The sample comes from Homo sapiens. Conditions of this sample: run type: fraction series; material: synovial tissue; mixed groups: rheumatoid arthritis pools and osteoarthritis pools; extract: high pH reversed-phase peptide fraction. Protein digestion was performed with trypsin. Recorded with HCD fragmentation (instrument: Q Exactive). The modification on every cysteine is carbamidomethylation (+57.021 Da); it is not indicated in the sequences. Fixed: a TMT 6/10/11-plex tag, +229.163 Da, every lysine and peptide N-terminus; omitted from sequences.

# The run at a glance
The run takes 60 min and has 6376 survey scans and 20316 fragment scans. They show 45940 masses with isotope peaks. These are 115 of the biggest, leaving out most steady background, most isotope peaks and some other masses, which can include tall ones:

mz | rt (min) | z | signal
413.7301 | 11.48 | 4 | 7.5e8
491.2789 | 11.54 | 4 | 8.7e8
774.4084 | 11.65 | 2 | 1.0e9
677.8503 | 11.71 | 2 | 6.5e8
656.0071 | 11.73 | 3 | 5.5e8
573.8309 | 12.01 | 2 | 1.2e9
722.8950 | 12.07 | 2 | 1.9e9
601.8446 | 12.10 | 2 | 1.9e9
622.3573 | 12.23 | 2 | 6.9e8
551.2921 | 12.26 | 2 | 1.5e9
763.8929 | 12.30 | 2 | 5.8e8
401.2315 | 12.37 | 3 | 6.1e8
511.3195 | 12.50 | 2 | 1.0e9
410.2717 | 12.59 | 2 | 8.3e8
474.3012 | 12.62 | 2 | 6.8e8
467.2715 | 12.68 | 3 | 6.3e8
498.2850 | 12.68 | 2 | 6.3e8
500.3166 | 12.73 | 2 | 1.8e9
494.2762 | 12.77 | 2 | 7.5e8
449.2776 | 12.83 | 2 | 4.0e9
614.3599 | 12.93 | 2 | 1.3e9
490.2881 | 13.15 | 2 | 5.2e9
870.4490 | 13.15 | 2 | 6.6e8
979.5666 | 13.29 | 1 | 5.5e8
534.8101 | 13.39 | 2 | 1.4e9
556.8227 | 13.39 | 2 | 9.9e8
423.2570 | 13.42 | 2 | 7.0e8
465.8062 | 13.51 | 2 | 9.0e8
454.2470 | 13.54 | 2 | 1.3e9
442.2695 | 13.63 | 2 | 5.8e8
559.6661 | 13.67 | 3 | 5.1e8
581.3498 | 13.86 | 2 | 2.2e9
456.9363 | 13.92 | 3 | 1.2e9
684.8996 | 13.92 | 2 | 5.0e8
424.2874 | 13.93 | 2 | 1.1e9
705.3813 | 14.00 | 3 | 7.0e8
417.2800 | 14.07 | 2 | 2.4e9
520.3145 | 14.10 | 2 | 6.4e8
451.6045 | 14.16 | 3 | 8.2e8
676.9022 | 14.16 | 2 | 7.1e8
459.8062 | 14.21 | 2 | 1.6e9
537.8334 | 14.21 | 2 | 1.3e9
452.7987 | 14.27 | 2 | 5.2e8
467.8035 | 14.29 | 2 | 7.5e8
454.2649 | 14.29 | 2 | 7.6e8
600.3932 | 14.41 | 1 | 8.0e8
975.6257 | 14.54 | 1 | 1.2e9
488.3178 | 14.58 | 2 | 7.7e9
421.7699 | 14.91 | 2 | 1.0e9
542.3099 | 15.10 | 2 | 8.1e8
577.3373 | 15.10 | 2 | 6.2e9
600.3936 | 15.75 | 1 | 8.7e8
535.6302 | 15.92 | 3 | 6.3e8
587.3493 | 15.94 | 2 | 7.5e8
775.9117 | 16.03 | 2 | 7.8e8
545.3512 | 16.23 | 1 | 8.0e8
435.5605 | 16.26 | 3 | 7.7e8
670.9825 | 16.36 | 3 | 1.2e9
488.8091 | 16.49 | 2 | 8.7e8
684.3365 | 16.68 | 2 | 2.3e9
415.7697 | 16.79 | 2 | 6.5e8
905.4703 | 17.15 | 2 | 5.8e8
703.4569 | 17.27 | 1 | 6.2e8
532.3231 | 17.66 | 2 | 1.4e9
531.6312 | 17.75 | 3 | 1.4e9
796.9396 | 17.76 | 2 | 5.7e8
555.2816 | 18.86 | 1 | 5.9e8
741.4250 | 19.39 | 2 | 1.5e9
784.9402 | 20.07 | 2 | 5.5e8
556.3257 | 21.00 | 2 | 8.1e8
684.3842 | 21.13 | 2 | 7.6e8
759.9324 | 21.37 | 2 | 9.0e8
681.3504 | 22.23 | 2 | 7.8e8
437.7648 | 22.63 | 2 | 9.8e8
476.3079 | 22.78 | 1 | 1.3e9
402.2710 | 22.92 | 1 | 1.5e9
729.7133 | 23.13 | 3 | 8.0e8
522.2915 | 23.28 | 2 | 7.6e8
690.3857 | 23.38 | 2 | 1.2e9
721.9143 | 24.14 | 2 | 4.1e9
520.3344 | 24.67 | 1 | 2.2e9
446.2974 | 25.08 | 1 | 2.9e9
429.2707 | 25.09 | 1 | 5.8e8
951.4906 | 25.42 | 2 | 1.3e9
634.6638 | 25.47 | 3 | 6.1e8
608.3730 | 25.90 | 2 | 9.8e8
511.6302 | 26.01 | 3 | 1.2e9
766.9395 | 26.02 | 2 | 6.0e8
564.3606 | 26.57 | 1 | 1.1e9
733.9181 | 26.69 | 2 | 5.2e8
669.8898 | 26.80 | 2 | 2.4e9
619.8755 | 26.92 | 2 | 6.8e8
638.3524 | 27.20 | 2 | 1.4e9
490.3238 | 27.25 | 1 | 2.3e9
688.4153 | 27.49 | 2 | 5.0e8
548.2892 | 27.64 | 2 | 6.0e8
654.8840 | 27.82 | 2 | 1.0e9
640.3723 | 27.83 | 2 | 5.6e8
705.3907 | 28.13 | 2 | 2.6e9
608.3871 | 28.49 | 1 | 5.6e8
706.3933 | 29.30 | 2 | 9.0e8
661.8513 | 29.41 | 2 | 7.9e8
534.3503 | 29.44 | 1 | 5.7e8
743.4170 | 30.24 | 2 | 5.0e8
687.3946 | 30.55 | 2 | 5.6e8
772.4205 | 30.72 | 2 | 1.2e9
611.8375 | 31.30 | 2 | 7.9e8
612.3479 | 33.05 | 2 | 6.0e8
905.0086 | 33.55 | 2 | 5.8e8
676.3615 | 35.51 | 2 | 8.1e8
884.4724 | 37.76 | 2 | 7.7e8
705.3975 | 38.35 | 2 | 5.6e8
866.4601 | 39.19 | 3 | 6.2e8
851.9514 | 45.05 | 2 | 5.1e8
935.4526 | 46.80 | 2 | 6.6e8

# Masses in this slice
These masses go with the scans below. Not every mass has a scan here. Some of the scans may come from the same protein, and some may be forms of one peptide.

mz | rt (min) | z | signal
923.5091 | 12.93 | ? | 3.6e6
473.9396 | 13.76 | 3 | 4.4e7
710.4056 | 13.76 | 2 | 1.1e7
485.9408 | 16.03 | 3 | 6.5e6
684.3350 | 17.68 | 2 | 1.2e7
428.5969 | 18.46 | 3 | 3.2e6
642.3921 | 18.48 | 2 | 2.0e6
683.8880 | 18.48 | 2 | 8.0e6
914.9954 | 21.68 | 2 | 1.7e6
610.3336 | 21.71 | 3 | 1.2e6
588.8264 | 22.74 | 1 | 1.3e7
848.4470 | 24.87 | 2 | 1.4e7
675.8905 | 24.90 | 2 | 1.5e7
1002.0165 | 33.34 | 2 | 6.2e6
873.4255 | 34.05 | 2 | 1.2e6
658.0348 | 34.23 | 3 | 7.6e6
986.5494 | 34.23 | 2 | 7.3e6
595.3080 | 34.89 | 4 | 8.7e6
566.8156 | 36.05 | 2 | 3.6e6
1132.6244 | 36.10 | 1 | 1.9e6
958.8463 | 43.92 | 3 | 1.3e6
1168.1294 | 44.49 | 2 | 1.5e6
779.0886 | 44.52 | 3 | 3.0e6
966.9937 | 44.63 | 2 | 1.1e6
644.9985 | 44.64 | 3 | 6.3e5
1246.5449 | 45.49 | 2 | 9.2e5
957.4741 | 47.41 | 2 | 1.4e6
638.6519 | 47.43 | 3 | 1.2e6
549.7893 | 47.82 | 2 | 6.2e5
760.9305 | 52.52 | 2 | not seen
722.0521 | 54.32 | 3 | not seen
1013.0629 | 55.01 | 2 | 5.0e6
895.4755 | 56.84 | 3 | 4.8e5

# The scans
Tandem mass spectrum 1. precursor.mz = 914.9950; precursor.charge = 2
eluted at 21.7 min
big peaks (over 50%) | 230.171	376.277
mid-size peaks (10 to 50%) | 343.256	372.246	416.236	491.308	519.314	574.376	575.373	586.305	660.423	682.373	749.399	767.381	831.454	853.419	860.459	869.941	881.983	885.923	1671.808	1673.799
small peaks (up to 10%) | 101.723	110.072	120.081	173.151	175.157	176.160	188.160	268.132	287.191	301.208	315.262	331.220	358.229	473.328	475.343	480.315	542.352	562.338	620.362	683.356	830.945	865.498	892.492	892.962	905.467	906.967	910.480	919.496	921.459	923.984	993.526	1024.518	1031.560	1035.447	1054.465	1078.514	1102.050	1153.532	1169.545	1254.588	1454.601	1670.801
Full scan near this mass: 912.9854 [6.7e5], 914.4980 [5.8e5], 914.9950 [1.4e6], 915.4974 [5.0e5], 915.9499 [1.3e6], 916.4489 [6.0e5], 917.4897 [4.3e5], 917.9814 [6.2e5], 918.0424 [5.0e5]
Peak annotations:
* 230.17 = cleaved tag
* 376.28 = y1
* 660.42 = y4
* 682.37 = b4
* 343.26 = b1
* 1169.55 = b9
* 480.32 = b2
* 910.48 = b6
* 919.50 = y7
* 110.07 = immonium H
* 315.26 = a1
Peptide candidates:
1. LHSDIDSGDGNIK, firm, 99%
Source protein: Cadherin-11 (CDH11, P55287)

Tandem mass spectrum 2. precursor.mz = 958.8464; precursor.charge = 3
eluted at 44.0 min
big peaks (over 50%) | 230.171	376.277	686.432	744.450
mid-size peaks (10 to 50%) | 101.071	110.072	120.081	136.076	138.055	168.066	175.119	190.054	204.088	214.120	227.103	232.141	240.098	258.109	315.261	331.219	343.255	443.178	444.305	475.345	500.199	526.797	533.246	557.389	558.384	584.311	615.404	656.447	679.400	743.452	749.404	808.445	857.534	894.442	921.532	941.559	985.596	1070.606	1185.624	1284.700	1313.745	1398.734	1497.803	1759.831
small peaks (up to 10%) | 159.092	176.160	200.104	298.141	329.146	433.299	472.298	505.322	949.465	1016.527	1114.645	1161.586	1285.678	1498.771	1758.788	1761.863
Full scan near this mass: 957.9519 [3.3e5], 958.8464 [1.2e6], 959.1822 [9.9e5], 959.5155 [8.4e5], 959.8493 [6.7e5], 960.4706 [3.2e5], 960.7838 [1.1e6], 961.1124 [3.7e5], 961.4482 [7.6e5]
Peak annotations:
* 230.17 = cleaved tag
* 376.28 = y1
* 686.43 = b4
* 744.45 = y5-CH4SO
* 1185.62 = b9
* 743.45 = b5
* 557.39 = b3
* 808.45 = y5
* 343.26 = b1
* 615.40 = y4-CH4SO
* 475.35 = y2
* 679.40 = y4
* 444.31 = b2
* 1398.73 = b11
* 1284.70 = b10
* 857.53 = y6-CH4SO
* 941.56 = b7
* 921.53 = y6
* 1070.61 = b8
* 315.26 = a1
* 558.38 = y3-CH4SO
* 443.18 = int. PTED
* 1497.80 = b12
* 985.60 = y7-CH4SO
* 258.11 = int. QE
* 101.07 = immonium Q
* 214.12 = int. VN
* 240.10 = int. QE-H2O
* 200.10 = int. AQ
* 329.15 = int. DVN
Peptide candidates:
1. ITLEGPTEDVNVAQEQIEGM(ox)VK, firm, 99%
Source protein: Vigilin (HDLBP, Q00341)

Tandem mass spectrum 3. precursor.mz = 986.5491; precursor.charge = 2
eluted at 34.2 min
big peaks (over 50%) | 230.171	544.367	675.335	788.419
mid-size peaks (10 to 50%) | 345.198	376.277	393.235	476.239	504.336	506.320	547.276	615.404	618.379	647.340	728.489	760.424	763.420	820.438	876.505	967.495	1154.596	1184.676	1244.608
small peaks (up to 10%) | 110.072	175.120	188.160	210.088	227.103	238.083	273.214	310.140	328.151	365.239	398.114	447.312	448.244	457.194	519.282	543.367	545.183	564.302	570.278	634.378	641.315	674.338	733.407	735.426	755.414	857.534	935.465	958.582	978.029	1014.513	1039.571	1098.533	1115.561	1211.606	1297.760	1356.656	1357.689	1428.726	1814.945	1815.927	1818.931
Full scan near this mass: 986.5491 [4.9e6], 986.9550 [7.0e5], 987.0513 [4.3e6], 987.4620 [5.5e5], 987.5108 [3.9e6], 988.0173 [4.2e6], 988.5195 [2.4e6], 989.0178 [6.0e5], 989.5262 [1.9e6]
Peak annotations:
* 675.34 = b4
* 544.37 = y3
* 788.42 = b5
* 230.17 = cleaved tag
* 1184.68 = y9
* 615.40 = y4
* 376.28 = y1
* 547.28 = b3
* 345.20 = b1
* 647.34 = a4
* 476.24 = b2
* 760.42 = a5
* 1244.61 = b9
* 728.49 = y5
* 1428.73 = b11
* 1357.69 = b10
* 448.24 = a2
* 1098.53 = b8-NH3
* 519.28 = a3
* 457.19 = int. PETE
* 958.58 = y7
* 1297.76 = y10
* 978.03 = prec-NH3²⁺
* 1014.51 = b7
* 570.28 = int. PETEI
* 857.53 = y6
* 227.10 = int. PE
* 310.14 = int. PET-H2O
* 641.32 = int. PETEIA
* 1115.56 = b8
* 328.15 = int. PET
* 447.31 = y2
Peptide candidates:
1. DMAQLPETEIAPAK, firm, 99%
Source protein: Microtubule-associated protein 4 (MAP4, P27816)

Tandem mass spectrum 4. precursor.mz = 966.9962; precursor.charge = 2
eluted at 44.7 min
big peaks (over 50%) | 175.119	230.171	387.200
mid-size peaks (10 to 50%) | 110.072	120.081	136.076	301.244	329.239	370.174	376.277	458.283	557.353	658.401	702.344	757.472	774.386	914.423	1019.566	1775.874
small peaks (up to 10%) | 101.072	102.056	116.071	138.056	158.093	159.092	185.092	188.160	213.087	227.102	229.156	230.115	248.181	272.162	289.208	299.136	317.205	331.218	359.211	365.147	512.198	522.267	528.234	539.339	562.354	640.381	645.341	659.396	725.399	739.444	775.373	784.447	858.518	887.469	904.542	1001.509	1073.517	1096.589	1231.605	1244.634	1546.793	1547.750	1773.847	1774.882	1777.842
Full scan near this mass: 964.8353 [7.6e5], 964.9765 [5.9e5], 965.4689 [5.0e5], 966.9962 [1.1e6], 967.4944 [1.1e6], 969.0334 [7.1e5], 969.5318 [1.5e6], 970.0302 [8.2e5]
Peak annotations:
* 387.20 = y3
* 230.17 = cleaved tag
* 175.12 = y1
* 914.42 = y8
* 1019.57 = b7
* 458.28 = b2
* 702.34 = y6
* 120.08 = immonium F
* 658.40 = b4
* 557.35 = b3
* 329.24 = b1
* 301.24 = a1
* 757.47 = b5
* 370.17 = y3-NH3
* 213.09 = int. DP
* 102.06 = immonium E
* 904.54 = b6
* 1546.79 = b12
* 158.09 = y1-NH3
* 539.34 = b3-H2O
* 528.23 = int. PDSLD
* 185.09 = int. DP-CO
Peptide candidates:
1. VEVTVFDPDSLDPDR, firm, 99%
Source protein: Endoplasmic reticulum-Golgi intermediate compartment protein 3 (ERGIC3, Q9Y282)

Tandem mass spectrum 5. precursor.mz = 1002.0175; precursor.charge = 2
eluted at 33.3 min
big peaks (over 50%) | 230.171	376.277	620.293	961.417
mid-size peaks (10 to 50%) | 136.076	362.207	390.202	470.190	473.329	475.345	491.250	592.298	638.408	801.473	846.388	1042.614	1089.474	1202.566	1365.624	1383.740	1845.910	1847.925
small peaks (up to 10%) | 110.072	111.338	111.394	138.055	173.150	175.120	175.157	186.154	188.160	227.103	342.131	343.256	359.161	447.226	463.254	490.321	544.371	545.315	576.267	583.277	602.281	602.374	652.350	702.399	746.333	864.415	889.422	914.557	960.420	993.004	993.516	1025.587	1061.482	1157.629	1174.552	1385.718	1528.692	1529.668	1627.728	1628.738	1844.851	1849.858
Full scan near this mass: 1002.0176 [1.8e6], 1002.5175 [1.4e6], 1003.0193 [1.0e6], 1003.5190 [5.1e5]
Peak annotations:
* 230.17 = cleaved tag
* 376.28 = y1
* 620.29 = b3
* 961.42 = b6
* 638.41 = y3
* 475.35 = y2
* 390.20 = b1
* 1383.74 = y9
* 801.47 = y4
* 592.30 = a3
* 1089.47 = b7
* 1042.61 = y6
* 362.21 = a1
* 1202.57 = b8
* 491.25 = b2
* 136.08 = immonium Y
* 1365.62 = b9
* 470.19 = int. PEDQ
* 846.39 = b5
* 914.56 = y5
* 463.25 = a2
* 1528.69 = b10
* 342.13 = int. PED
* 993.00 = prec-H2O²⁺
* 1025.59 = y6-NH3
* 602.28 = b3-H2O
* 583.28 = int. PEDQL
* 1061.48 = a7
* 227.10 = int. EP
* 746.33 = int. PEDQLY
Peptide candidates:
1. CTEPEDQLYYVK, firm, 99%
Source protein: Probable serine carboxypeptidase CPVL (CPVL, Q9H3G5)

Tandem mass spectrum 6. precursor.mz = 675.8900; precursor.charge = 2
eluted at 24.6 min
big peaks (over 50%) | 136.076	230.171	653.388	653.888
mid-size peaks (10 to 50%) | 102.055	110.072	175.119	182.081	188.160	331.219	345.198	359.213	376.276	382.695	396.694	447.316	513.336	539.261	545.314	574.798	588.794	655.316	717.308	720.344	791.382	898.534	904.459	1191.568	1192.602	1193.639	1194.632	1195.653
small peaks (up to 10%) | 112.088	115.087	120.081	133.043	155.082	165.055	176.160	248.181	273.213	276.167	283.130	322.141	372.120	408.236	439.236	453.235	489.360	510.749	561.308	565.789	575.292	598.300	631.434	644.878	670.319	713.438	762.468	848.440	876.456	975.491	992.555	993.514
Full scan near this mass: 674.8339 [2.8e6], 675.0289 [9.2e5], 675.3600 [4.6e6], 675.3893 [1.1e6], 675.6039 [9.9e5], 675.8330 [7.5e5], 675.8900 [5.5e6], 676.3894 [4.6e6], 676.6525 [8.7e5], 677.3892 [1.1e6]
Peak annotations:
* 230.17 = cleaved tag
* 376.28 = y1
* 791.38 = b5
* 447.32 = y2
* 720.34 = b4
* 331.22 = a1
* 359.21 = b1
* 904.46 = b6
* 102.06 = immonium E
* 631.43 = y4
* 561.31 = a3
* 992.56 = y7
* 762.47 = y5
* 975.49 = b7
Peptide candidates:
1. ETEMALAK, firm, 99%
Source protein: Microtubule-associated protein 4 (MAP4, P27816)

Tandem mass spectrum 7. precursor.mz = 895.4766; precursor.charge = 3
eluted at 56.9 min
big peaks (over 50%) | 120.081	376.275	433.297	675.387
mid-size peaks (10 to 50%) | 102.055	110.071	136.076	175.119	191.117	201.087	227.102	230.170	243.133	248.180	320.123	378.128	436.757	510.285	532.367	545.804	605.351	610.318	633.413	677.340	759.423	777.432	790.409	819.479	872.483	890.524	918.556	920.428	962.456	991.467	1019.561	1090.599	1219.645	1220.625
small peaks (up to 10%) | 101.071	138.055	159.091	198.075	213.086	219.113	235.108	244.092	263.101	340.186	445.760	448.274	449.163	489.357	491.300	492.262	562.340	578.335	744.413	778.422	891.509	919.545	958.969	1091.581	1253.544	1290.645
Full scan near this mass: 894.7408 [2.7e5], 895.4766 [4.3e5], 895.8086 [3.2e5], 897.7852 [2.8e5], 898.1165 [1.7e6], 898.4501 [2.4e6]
Peak annotations:
* 120.08 = immonium F
* 433.30 = y2
* 376.28 = y1
* 230.17 = cleaved tag
* 819.48 = y6
* 1019.56 = b7
* 777.43 = b5
* 102.06 = immonium E
* 633.41 = y4
* 918.56 = y7
* 532.37 = y3
* 1219.65 = b9
* 605.35 = b3
* 759.42 = b5-H2O
* 890.52 = b6
* 1090.60 = b8
* 201.09 = int. EA
* 243.13 = int. LE
* 378.13 = int. FDD
* 191.12 = int. AF-CO
* 235.11 = int. FD-CO
* 263.10 = int. FD
* 219.11 = int. AF
* 492.26 = b2
Peptide candidates:
1. DFIATLEAEAFDDVVGETVGK, firm, 99%
Source protein: Microtubule-associated protein 4 (MAP4, P27816)

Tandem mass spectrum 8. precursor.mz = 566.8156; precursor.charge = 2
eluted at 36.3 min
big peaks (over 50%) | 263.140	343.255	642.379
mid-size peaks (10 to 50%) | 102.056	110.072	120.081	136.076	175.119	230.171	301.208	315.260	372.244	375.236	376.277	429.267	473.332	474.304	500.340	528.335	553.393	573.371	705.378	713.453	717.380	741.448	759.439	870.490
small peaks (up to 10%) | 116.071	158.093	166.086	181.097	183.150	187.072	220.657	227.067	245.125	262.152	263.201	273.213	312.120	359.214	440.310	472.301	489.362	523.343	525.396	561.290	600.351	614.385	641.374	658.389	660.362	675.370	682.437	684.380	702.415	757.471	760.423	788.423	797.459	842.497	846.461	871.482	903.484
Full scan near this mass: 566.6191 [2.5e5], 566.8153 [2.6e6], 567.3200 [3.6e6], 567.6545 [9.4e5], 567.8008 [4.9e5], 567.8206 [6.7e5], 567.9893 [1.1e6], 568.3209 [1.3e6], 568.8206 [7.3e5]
Peak annotations:
* 642.38 = b5
* 263.14 = y2
* 230.17 = cleaved tag
* 429.27 = b3
* 528.34 = b4
* 102.06 = immonium E
* 741.45 = b6
* 120.08 = immonium F
* 870.49 = b7
* 301.21 = b1
* 372.24 = b2
* 713.45 = a6
* 500.34 = a4
* 614.39 = a5
* 166.09 = y1
* 842.50 = a7
* 273.21 = a1
Peptide candidates:
1. AAGVNVEPF, firm, 99%
Source protein: Large ribosomal subunit protein P1 (RPLP1, P05386)

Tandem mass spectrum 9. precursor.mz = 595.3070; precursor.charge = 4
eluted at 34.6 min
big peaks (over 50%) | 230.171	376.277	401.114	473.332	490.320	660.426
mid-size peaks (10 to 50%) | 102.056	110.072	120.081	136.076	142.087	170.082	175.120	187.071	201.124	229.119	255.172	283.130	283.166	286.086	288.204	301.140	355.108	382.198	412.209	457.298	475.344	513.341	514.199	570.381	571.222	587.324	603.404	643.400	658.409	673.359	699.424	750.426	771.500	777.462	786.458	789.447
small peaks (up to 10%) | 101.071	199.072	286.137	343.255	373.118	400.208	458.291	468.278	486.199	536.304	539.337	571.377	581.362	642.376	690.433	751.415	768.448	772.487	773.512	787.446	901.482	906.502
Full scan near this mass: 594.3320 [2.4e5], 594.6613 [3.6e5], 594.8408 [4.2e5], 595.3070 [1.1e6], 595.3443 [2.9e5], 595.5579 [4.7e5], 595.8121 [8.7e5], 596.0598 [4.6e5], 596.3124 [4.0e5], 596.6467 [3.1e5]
Peak annotations:
* 376.28 = y1
* 230.17 = cleaved tag
* 110.07 = immonium H
* 136.08 = immonium Y
* 102.06 = immonium E
* 457.30 = b2
* 699.42 = b4
* 513.34 = y2
* 570.38 = b3
* 120.08 = immonium F
* 786.46 = b5
* 789.45 = y4
* 642.38 = y3
* 768.45 = b5-H2O
* 343.26 = b1
* 101.07 = immonium Q
Peptide candidates:
1. INLESEPQDGNYFEHK, firm, 99%
Source protein: PDZ and LIM domain protein 3 (PDLIM3, Q53GG5)

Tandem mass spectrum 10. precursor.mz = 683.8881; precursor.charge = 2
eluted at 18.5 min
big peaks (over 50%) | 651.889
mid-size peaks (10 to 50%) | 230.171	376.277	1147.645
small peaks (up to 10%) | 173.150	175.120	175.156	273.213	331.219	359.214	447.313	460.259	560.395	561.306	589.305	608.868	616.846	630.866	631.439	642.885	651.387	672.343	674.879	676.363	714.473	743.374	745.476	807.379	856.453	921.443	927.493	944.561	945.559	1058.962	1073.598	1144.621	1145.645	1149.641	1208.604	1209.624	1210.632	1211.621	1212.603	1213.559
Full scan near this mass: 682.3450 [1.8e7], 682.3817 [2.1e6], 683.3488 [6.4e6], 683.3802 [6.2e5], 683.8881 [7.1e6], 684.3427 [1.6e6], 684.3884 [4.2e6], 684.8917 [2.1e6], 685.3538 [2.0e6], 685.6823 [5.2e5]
Relative to scan 6, this peptide measures about 16.00 Da heavier. The peaks in common include that scan's b1, y1, y2 and y4. Moved by the same mass: scan 6's b5 to 807.38.
Peak annotations:
* 651.89 = prec-CH4SO²⁺
* 230.17 = cleaved tag
* 376.28 = y1
* 359.21 = b1
* 447.31 = y2
* 589.31 = b3
* 561.31 = a3
* 714.47 = y5-CH4SO
* 331.22 = a1
* 743.37 = b5-CH4SO
* 672.34 = b4-CH4SO
* 560.40 = y3
* 631.44 = y4
* 460.26 = b2
* 945.56 = y7-CH4SO 13C
* 944.56 = y7-CH4SO
* 674.88 = prec-H2O²⁺
* 807.38 = b5
Peptide candidates:
1. ETEM(ox)ALAK, firm, 99%
Source protein: Microtubule-associated protein 4 (MAP4, P27816)

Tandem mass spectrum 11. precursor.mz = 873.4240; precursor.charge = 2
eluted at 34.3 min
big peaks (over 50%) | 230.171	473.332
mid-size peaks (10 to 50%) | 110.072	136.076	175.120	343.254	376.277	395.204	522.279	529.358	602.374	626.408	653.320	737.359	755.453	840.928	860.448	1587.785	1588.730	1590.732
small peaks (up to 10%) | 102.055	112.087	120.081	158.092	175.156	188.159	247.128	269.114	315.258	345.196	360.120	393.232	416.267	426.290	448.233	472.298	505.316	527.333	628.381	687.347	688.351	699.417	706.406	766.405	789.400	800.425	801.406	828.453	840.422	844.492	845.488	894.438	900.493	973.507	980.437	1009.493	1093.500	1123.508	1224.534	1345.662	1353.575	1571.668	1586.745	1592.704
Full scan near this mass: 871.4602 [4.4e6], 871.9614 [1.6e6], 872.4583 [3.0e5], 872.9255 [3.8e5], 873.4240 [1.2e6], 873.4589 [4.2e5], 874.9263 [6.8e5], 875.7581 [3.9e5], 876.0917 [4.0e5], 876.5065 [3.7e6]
Peak annotations:
* 230.17 = cleaved tag
* 175.12 = y1
* 737.36 = y6
* 522.28 = b2
* 136.08 = immonium Y
* 395.20 = y3
* 653.32 = b3
* 1009.49 = b6
* 766.41 = b4
* 1123.51 = b7
* 112.09 = immonium R-NH3
* 393.23 = b1
* 158.09 = y1-NH3
* 980.44 = y8
* 102.06 = immonium E
Peptide candidates:
1. YEMLQDNVEGYR, firm, 99%
Source protein: Nucleoprotein TPR (TPR, P12270)

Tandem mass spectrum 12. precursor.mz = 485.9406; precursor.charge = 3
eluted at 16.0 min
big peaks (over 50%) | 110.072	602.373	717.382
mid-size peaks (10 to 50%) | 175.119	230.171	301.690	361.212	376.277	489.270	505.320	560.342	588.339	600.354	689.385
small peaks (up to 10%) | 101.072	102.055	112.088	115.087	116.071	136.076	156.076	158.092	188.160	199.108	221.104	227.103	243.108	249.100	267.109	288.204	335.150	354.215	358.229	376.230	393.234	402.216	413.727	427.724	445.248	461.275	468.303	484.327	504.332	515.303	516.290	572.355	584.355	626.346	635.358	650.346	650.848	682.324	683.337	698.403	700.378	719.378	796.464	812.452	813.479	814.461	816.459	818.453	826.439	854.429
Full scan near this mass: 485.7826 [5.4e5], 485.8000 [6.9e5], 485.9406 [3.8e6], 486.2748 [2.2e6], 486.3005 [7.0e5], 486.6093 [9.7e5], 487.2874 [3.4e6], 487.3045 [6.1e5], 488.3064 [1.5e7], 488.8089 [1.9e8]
Peak annotations:
* 110.07 = immonium H
* 602.37 = y3
* 717.38 = b4
* 376.28 = y1
* 489.27 = b2
* 505.32 = y2
* 230.17 = cleaved tag
* 588.34 = b3
* 361.21 = b1
* 301.69 = y3²⁺
* 689.39 = a4
* 560.34 = a3
* 199.11 = int. PE-CO
* 427.72 = b5²⁺
* 102.06 = immonium E
* 227.10 = int. PE
* 101.07 = immonium Q
* 461.28 = a2
* 267.11 = int. EH
* 249.10 = int. EH-H2O
Peptide candidates:
1. MQVEHPEK, firm, 99%
Source protein: Procollagen galactosyltransferase 1 (COLGALT1, Q8NBJ5)

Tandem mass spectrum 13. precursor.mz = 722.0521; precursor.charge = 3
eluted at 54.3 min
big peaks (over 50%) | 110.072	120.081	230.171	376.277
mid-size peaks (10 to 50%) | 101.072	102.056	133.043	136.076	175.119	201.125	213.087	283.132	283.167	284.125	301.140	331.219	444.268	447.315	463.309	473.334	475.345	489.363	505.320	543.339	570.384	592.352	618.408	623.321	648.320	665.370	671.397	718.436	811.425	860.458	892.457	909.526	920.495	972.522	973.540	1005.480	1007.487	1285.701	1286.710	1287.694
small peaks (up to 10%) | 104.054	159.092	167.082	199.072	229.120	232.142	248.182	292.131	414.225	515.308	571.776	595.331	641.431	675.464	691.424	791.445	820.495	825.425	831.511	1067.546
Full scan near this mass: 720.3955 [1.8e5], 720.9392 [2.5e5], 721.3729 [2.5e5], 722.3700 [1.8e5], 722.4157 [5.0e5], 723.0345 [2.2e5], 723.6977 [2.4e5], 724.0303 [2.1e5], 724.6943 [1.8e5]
Peak annotations:
* 376.28 = y1
* 110.07 = immonium H
* 230.17 = cleaved tag
* 102.06 = immonium E
* 1005.48 = b7
* 136.08 = immonium Y
* 909.53 = y5
* 101.07 = immonium Q
* 618.41 = y3
* 489.36 = y2
* 648.32 = b4
* 571.78 = b8²⁺
* 104.05 = immonium M
Peptide candidates:
1. MASEIEDHIYQELK, firm, 99%
Source protein: Transcription elongation factor A protein 3 (TCEA3, O75764)

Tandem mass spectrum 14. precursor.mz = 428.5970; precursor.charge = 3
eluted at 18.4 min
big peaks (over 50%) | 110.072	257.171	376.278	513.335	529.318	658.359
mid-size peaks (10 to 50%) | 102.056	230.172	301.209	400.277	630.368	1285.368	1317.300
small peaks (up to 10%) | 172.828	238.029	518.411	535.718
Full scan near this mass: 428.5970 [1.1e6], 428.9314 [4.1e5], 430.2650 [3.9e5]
Peak annotations:
* 110.07 = immonium H
* 376.28 = y1
* 658.36 = b4
* 257.17 = y2²⁺
* 529.32 = b3
* 513.34 = y2
* 230.17 = cleaved tag
* 400.28 = b2
* 630.37 = a4
* 102.06 = immonium E
* 301.21 = b1
Peptide candidates:
1. AVEELHK, firm, 99%
Source protein: Nucleoprotein TPR (TPR, P12270)

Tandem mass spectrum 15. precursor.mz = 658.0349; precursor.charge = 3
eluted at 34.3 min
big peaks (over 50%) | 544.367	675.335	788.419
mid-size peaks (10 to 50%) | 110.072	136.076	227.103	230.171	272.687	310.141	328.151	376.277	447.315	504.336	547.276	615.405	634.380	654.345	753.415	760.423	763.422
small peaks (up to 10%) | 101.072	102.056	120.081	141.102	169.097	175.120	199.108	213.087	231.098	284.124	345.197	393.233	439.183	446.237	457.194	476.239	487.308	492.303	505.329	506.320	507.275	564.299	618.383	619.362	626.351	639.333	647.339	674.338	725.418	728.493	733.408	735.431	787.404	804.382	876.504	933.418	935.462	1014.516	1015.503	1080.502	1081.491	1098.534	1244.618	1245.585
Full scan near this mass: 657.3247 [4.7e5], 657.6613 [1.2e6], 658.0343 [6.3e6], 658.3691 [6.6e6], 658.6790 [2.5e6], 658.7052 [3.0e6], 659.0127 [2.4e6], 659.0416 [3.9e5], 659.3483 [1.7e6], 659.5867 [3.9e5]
Same neutral mass as scan 3, in a different charge state and at about the same time. Shared peaks include that scan's b5, b7, b9, y1, y2, y3, y4 and y5.
Peak annotations:
* 544.37 = y3
* 788.42 = b5
* 675.34 = b4
* 376.28 = y1
* 615.41 = y4
* 310.14 = int. PET-H2O
* 230.17 = cleaved tag
* 447.32 = y2
* 227.10 = int. PE
* 547.28 = b3
* 272.69 = y3²⁺
* 760.42 = a5
* 328.15 = int. PET
* 647.34 = a4
* 102.06 = immonium E
* 457.19 = int. PETE
* 1244.62 = b9
* 199.11 = int. PE-CO
* 231.10 = int. ET
* 101.07 = immonium Q
* 1014.52 = b7
* 476.24 = b2
* 728.49 = y5
* 345.20 = b1
* 141.10 = int. AP-CO
* 213.09 = int. ET-H2O
* 1098.53 = b8-NH3
* 169.10 = int. AP
Peptide candidates:
1. DMAQLPETEIAPAK, firm, 99%
Source protein: Microtubule-associated protein 4 (MAP4, P27816)
Probable second peptide in the scan: GYGFVHFETQEAAER (3+, m/z 657.33): y1 175.12, y4 446.24, b3 507.28, b4 654.35, b5 753.42, y7 804.38, y9 1080.50

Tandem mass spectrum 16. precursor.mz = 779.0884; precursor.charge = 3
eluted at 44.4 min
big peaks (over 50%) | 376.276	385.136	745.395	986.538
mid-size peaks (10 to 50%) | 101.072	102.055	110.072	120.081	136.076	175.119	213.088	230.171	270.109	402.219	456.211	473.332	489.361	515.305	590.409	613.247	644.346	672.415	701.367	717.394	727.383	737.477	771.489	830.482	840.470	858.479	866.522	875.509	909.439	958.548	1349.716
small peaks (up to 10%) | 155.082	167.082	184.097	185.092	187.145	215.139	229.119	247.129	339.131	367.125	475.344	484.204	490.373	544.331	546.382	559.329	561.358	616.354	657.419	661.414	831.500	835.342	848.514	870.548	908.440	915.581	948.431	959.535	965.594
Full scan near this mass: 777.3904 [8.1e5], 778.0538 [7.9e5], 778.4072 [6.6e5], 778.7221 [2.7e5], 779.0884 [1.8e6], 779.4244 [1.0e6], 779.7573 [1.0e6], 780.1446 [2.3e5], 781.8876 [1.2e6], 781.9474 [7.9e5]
Peak annotations:
* 376.28 = y1
* 986.54 = b7
* 745.40 = b5
* 385.14 = int. PGDD
* 230.17 = cleaved tag
* 489.36 = y2
* 644.35 = b4
* 590.41 = y3
* 737.48 = y4
* 858.48 = b6
* 727.38 = b5-H2O
* 866.52 = y5
* 120.08 = immonium F
* 402.22 = b2
* 270.11 = int. PGD
* 102.06 = immonium E
* 515.31 = b3
* 101.07 = immonium Q
* 830.48 = a6
* 1349.72 = y10
* 958.55 = a7
* 613.25 = int. PGDDVE
* 840.47 = b6-H2O
* 484.20 = int. PGDDV
* 229.12 = int. DL
* 616.35 = a4
* 187.15 = int. TL-CO
* 848.51 = y5-H2O
* 155.08 = int. PG
* 965.59 = y6
* 215.14 = int. TL
Peptide candidates:
1. GDLETLQPGDDVEFTIK, firm, 99%
Source protein: Cold shock domain-containing protein E1 (CSDE1, O75534)

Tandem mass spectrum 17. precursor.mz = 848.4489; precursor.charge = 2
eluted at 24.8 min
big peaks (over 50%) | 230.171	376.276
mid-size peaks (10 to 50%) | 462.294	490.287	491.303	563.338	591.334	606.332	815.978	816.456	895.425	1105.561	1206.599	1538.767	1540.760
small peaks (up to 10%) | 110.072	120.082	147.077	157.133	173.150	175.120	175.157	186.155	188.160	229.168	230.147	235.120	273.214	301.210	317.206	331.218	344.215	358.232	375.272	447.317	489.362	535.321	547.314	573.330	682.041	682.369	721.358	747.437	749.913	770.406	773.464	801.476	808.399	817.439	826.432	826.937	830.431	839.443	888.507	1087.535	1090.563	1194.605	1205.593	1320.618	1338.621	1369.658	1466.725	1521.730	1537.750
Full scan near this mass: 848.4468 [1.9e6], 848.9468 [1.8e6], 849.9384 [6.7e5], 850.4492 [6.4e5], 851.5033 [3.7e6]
Peak annotations:
* 230.17 = cleaved tag
* 376.28 = y1
* 1105.56 = y8
* 591.33 = b3
* 491.30 = y2
* 490.29 = b2
* 895.43 = y6
* 462.29 = a2
* 606.33 = y3
* 563.34 = a3
* 1206.60 = y9
* 1320.62 = b10
* 839.44 = prec-H2O²⁺
* 1205.59 = b9
* 1090.56 = b8
* 801.48 = b5
* 808.40 = y5
* 573.33 = b3-H2O
* 721.36 = y4
* 888.51 = b6
* 1369.66 = y10
Peptide candidates:
1. PYTPISSDDDK, firm, 99%
Source protein: NADH-cytochrome b5 reductase 3 (CYB5R3, P00387)

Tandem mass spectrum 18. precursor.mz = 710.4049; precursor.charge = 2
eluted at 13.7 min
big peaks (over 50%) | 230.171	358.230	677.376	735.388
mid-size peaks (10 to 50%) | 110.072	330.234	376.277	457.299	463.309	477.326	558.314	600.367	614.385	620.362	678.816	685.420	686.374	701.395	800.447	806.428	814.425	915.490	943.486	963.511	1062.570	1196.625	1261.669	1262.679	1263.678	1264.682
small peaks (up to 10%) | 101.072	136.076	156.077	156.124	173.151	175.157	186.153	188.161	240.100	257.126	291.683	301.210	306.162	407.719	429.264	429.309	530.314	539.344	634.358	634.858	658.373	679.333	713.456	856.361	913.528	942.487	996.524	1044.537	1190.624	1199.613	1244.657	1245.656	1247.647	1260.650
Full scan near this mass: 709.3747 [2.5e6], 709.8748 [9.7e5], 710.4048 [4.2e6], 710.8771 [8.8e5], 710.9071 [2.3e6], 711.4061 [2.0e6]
Peak annotations:
* 230.17 = cleaved tag
* 358.23 = b1
* 735.39 = b4
* 376.28 = y1
* 685.42 = y4
* 477.33 = y2
* 330.23 = a1
* 110.07 = immonium H
* 457.30 = b2
* 806.43 = b5
* 614.39 = y3
* 943.49 = b6
* 963.51 = y6
* 800.45 = y5
* 701.40 = prec-H2O²⁺
* 620.36 = b3
* 915.49 = a6
* 101.07 = immonium Q
* 1044.54 = b7
* 136.08 = immonium Y
Peptide candidates:
1. QVYDAHTK, firm, 99%
Source protein: Caveolin-1 (CAV1, Q03135)

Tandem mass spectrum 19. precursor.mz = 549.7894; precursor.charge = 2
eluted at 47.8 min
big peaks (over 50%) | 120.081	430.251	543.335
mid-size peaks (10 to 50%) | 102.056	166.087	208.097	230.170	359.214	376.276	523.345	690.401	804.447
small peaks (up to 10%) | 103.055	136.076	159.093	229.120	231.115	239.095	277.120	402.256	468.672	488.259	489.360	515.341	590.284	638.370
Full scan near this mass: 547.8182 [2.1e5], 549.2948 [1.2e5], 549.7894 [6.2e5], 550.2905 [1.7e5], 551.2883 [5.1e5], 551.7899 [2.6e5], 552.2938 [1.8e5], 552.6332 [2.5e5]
Peak annotations:
* 120.08 = immonium F
* 543.34 = b3
* 430.25 = b2
* 690.40 = b4
* 230.17 = cleaved tag
* 359.21 = b1
* 102.06 = immonium E
* 804.45 = b5
* 166.09 = y1
* 515.34 = a3
* 277.12 = y2-H2O
* 402.26 = a2
Peptide candidates:
1. EALFNEF, firm, 99%
Source protein: Transcription elongation regulator 1 (TCERG1, O14776)

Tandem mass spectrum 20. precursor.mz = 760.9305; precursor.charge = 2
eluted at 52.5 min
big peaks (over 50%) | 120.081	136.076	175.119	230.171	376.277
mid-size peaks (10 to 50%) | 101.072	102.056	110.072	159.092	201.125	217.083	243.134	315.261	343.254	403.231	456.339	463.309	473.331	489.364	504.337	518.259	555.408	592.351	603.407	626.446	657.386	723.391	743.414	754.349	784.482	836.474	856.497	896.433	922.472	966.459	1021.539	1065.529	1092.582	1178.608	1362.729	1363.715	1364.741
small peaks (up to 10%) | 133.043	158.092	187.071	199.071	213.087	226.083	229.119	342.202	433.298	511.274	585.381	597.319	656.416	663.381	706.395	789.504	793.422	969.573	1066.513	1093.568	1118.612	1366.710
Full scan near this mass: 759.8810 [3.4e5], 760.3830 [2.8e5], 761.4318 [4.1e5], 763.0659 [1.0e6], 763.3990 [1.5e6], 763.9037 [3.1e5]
Peak annotations:
* 230.17 = cleaved tag
* 136.08 = immonium Y
* 175.12 = y1
* 343.25 = b1
* 403.23 = y3
* 456.34 = b2
* 518.26 = y4
* 626.45 = b4
* 315.26 = a1
* 555.41 = b3
* 1178.61 = y10
* 1065.53 = y9
* 966.46 = y8
* 789.50 = b5
* 158.09 = y1-NH3
Peptide candidates:
1. LIVAYVDDLDR, firm, 99%
Source protein: Transcription elongation regulator 1 (TCERG1, O14776)

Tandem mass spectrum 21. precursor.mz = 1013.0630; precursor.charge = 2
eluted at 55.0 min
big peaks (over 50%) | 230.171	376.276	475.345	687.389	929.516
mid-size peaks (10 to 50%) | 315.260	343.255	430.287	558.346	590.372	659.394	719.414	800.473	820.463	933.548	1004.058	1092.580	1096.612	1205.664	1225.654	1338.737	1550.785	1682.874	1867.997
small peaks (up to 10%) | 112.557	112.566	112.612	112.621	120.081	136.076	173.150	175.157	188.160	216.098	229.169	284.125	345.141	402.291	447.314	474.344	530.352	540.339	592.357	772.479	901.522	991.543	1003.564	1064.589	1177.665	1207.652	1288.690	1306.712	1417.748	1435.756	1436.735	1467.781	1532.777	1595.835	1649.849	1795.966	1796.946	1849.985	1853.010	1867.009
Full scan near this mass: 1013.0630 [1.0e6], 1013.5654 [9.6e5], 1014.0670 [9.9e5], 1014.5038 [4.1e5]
Peak annotations:
* 230.17 = cleaved tag
* 475.35 = y2
* 376.28 = y1
* 929.52 = b6
* 687.39 = b4
* 343.26 = b1
* 1092.58 = b7
* 800.47 = b5
* 1550.79 = b11
* 820.46 = y5
* 315.26 = a1
* 1096.61 = y7
* 590.37 = y3
* 430.29 = b2
* 933.55 = y6
* 1205.66 = b8
* 558.35 = b3
* 1225.65 = y8
* 659.39 = a4
* 1004.06 = prec-H2O²⁺
* 719.41 = y4
* 1682.87 = y12
* 1338.74 = y9
* 901.52 = a6
* 530.35 = a3
* 1467.78 = y10
* 1306.71 = b9
* 772.48 = a5
* 1064.59 = a7
* 1649.85 = b12
* 1207.65 = y8-H2O
* 136.08 = immonium Y
* 1435.76 = b10
* 1595.84 = y11
* 540.34 = b3-H2O
* 402.29 = a2
* 216.10 = int. SQ
* 1532.78 = b11-H2O
* 345.14 = int. SQE
* 1417.75 = b10-H2O
* 1177.67 = a8
* 1288.69 = b9-H2O
Peptide candidates:
1. LSQELEYLTEDVK, firm, 99%
Source protein: Nucleoprotein TPR (TPR, P12270)

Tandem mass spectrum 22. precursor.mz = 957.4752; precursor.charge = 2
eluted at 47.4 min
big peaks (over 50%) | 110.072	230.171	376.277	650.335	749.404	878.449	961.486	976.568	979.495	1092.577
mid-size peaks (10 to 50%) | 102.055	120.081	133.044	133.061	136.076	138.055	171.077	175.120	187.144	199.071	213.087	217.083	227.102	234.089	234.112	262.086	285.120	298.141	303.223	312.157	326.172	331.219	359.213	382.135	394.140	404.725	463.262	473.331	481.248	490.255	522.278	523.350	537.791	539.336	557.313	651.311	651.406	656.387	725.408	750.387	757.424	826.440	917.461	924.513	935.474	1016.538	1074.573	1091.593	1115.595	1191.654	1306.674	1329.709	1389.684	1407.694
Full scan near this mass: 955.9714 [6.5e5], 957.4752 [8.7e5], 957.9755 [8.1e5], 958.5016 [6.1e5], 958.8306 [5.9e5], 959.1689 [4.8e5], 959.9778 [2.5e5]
Peak annotations:
* 979.50 = b6
* 230.17 = cleaved tag
* 961.49 = b6-H2O
* 650.34 = b3
* 878.45 = b5
* 749.40 = b4
* 1092.58 = b7
* 133.04 = immonium C(cam)
* 331.22 = a1
* 1074.57 = b7-H2O
* 1306.67 = b9
* 1191.65 = b8
* 262.09 = int. CT
* 133.06 = y1
* 359.21 = b1
* 217.08 = y2-NH3
* 234.09 = int. CT-CO
* 522.28 = b2
* 102.06 = immonium E
* 394.14 = y3
* 136.08 = immonium Y
* 234.11 = y2
Peptide candidates:
1. EYQVETIVDTLCTN, firm, 99%
Source protein: Cullin-associated NEDD8-dissociated protein 1 (CAND1, Q86VP6) (or a close relative)

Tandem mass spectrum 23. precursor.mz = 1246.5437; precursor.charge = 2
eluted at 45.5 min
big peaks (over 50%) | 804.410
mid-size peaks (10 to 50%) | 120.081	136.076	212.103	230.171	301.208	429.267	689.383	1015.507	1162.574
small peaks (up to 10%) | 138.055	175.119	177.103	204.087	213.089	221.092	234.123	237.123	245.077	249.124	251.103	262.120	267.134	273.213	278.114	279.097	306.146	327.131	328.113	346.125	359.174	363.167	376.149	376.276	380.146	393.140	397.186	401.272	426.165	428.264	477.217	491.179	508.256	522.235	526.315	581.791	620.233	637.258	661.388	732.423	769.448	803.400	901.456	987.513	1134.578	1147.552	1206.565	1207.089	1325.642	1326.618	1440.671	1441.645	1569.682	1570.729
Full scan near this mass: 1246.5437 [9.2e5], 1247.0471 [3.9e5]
Peak annotations:
* 804.41 = b5
* 429.27 = b2
* 120.08 = immonium F
* 136.08 = immonium Y
* 1015.51 = b7
* 230.17 = cleaved tag
* 1162.57 = b8
* 301.21 = b1
* 689.38 = b4
* 212.10 = int. PN
* 401.27 = a2
* 278.11 = int. YGG
* 279.10 = int. YD
* 1325.64 = b9
* 1134.58 = a8
* 328.11 = int. DET-H2O
* 359.17 = int. PNF
* 380.15 = int. TYD
* 637.26 = int. PNFYD
* 1440.67 = b10
* 661.39 = a4
* 251.10 = int. YD-CO
* 393.14 = int. DYGG
* 245.08 = int. DE
* 346.13 = int. DET
* 262.12 = int. NF
* 221.09 = int. YG
* 327.13 = int. DPN
* 306.15 = y3-H2O
* 273.21 = a1
* 426.17 = int. FYD
* 249.12 = y2-H2O
* 376.15 = int. PYD
* 213.09 = int. DP
* 267.13 = y2
* 901.46 = b6
* 234.12 = int. NF-CO
* 363.17 = y4-H2O
* 987.51 = a7
* 522.24 = int. PNFY
* 526.32 = b3
Peptide candidates:
1. AQPYDPNFYDETYDYGGFT, firm, 99%
Source protein: Heterogeneous nuclear ribonucleoprotein K (HNRNPK, P61978)

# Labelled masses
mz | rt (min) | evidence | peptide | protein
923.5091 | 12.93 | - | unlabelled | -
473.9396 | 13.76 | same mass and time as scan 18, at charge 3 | QVYDAHTK | CAV1
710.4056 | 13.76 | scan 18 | QVYDAHTK | CAV1
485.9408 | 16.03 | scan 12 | MQVEHPEK | COLGALT1
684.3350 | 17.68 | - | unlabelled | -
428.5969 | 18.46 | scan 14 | AVEELHK | TPR
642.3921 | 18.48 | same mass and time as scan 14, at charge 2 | AVEELHK | TPR
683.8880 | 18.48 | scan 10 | ETEM(ox)ALAK | MAP4
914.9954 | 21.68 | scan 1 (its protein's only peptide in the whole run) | LHSDIDSGDGNIK | CDH11 (rests on one peptide)
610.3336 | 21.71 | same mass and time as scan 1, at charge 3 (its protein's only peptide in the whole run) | LHSDIDSGDGNIK | CDH11 (rests on one peptide)
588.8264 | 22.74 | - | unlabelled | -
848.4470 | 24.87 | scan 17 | PYTPISSDDDK | CYB5R3
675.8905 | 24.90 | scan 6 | ETEMALAK | MAP4
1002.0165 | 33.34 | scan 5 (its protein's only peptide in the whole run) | CTEPEDQLYYVK | CPVL (rests on one peptide)
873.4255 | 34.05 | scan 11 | YEMLQDNVEGYR | TPR
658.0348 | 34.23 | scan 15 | DMAQLPETEIAPAK | MAP4
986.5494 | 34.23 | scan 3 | DMAQLPETEIAPAK | MAP4
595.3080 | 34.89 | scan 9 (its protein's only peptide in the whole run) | INLESEPQDGNYFEHK | PDLIM3 (rests on one peptide)
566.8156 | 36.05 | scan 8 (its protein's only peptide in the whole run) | AAGVNVEPF | RPLP1 (rests on one peptide)
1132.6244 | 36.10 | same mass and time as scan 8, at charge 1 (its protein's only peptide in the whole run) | AAGVNVEPF | RPLP1 (rests on one peptide)
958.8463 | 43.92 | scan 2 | ITLEGPTEDVNVAQEQIEGM(ox)VK | HDLBP
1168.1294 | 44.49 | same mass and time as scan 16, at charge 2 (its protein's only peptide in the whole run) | GDLETLQPGDDVEFTIK | CSDE1 (rests on one peptide)
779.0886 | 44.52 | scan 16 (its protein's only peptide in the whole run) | GDLETLQPGDDVEFTIK | CSDE1 (rests on one peptide)
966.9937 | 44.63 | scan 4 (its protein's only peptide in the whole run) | VEVTVFDPDSLDPDR | ERGIC3 (rests on one peptide)
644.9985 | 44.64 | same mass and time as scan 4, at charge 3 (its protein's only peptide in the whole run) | VEVTVFDPDSLDPDR | ERGIC3 (rests on one peptide)
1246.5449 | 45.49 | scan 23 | AQPYDPNFYDETYDYGGFT | HNRNPK
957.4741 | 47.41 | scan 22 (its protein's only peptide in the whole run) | EYQVETIVDTLCTN | CAND1 (or a close relative) (rests on one peptide)
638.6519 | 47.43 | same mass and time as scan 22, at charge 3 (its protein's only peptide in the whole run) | EYQVETIVDTLCTN | CAND1 (or a close relative) (rests on one peptide)
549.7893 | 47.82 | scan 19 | EALFNEF | TCERG1
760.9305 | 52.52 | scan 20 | LIVAYVDDLDR | TCERG1
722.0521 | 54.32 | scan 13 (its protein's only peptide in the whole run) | MASEIEDHIYQELK | TCEA3 (rests on one peptide)
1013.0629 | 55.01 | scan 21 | LSQELEYLTEDVK | TPR
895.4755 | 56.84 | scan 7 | DFIATLEAEAFDDVVGETVGK | MAP4

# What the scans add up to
- Scans 3, 6, 7, 10 and 15: 3 peptides of Microtubule-associated protein 4 (MAP4, P27816). These scans cover residues 24-44, 255-262 and 477-490 of its 1152 residues.
- Scans 11, 14 and 21: 3 peptides of Nucleoprotein TPR (TPR, P12270). These scans cover residues 134-146, 306-312 and 725-736 of its 2363 residues.
- Scans 19 and 20: 2 peptides of Transcription elongation regulator 1 (TCERG1, O14776). These scans cover residues 770-776 and 1070-1080 of its 1098 residues.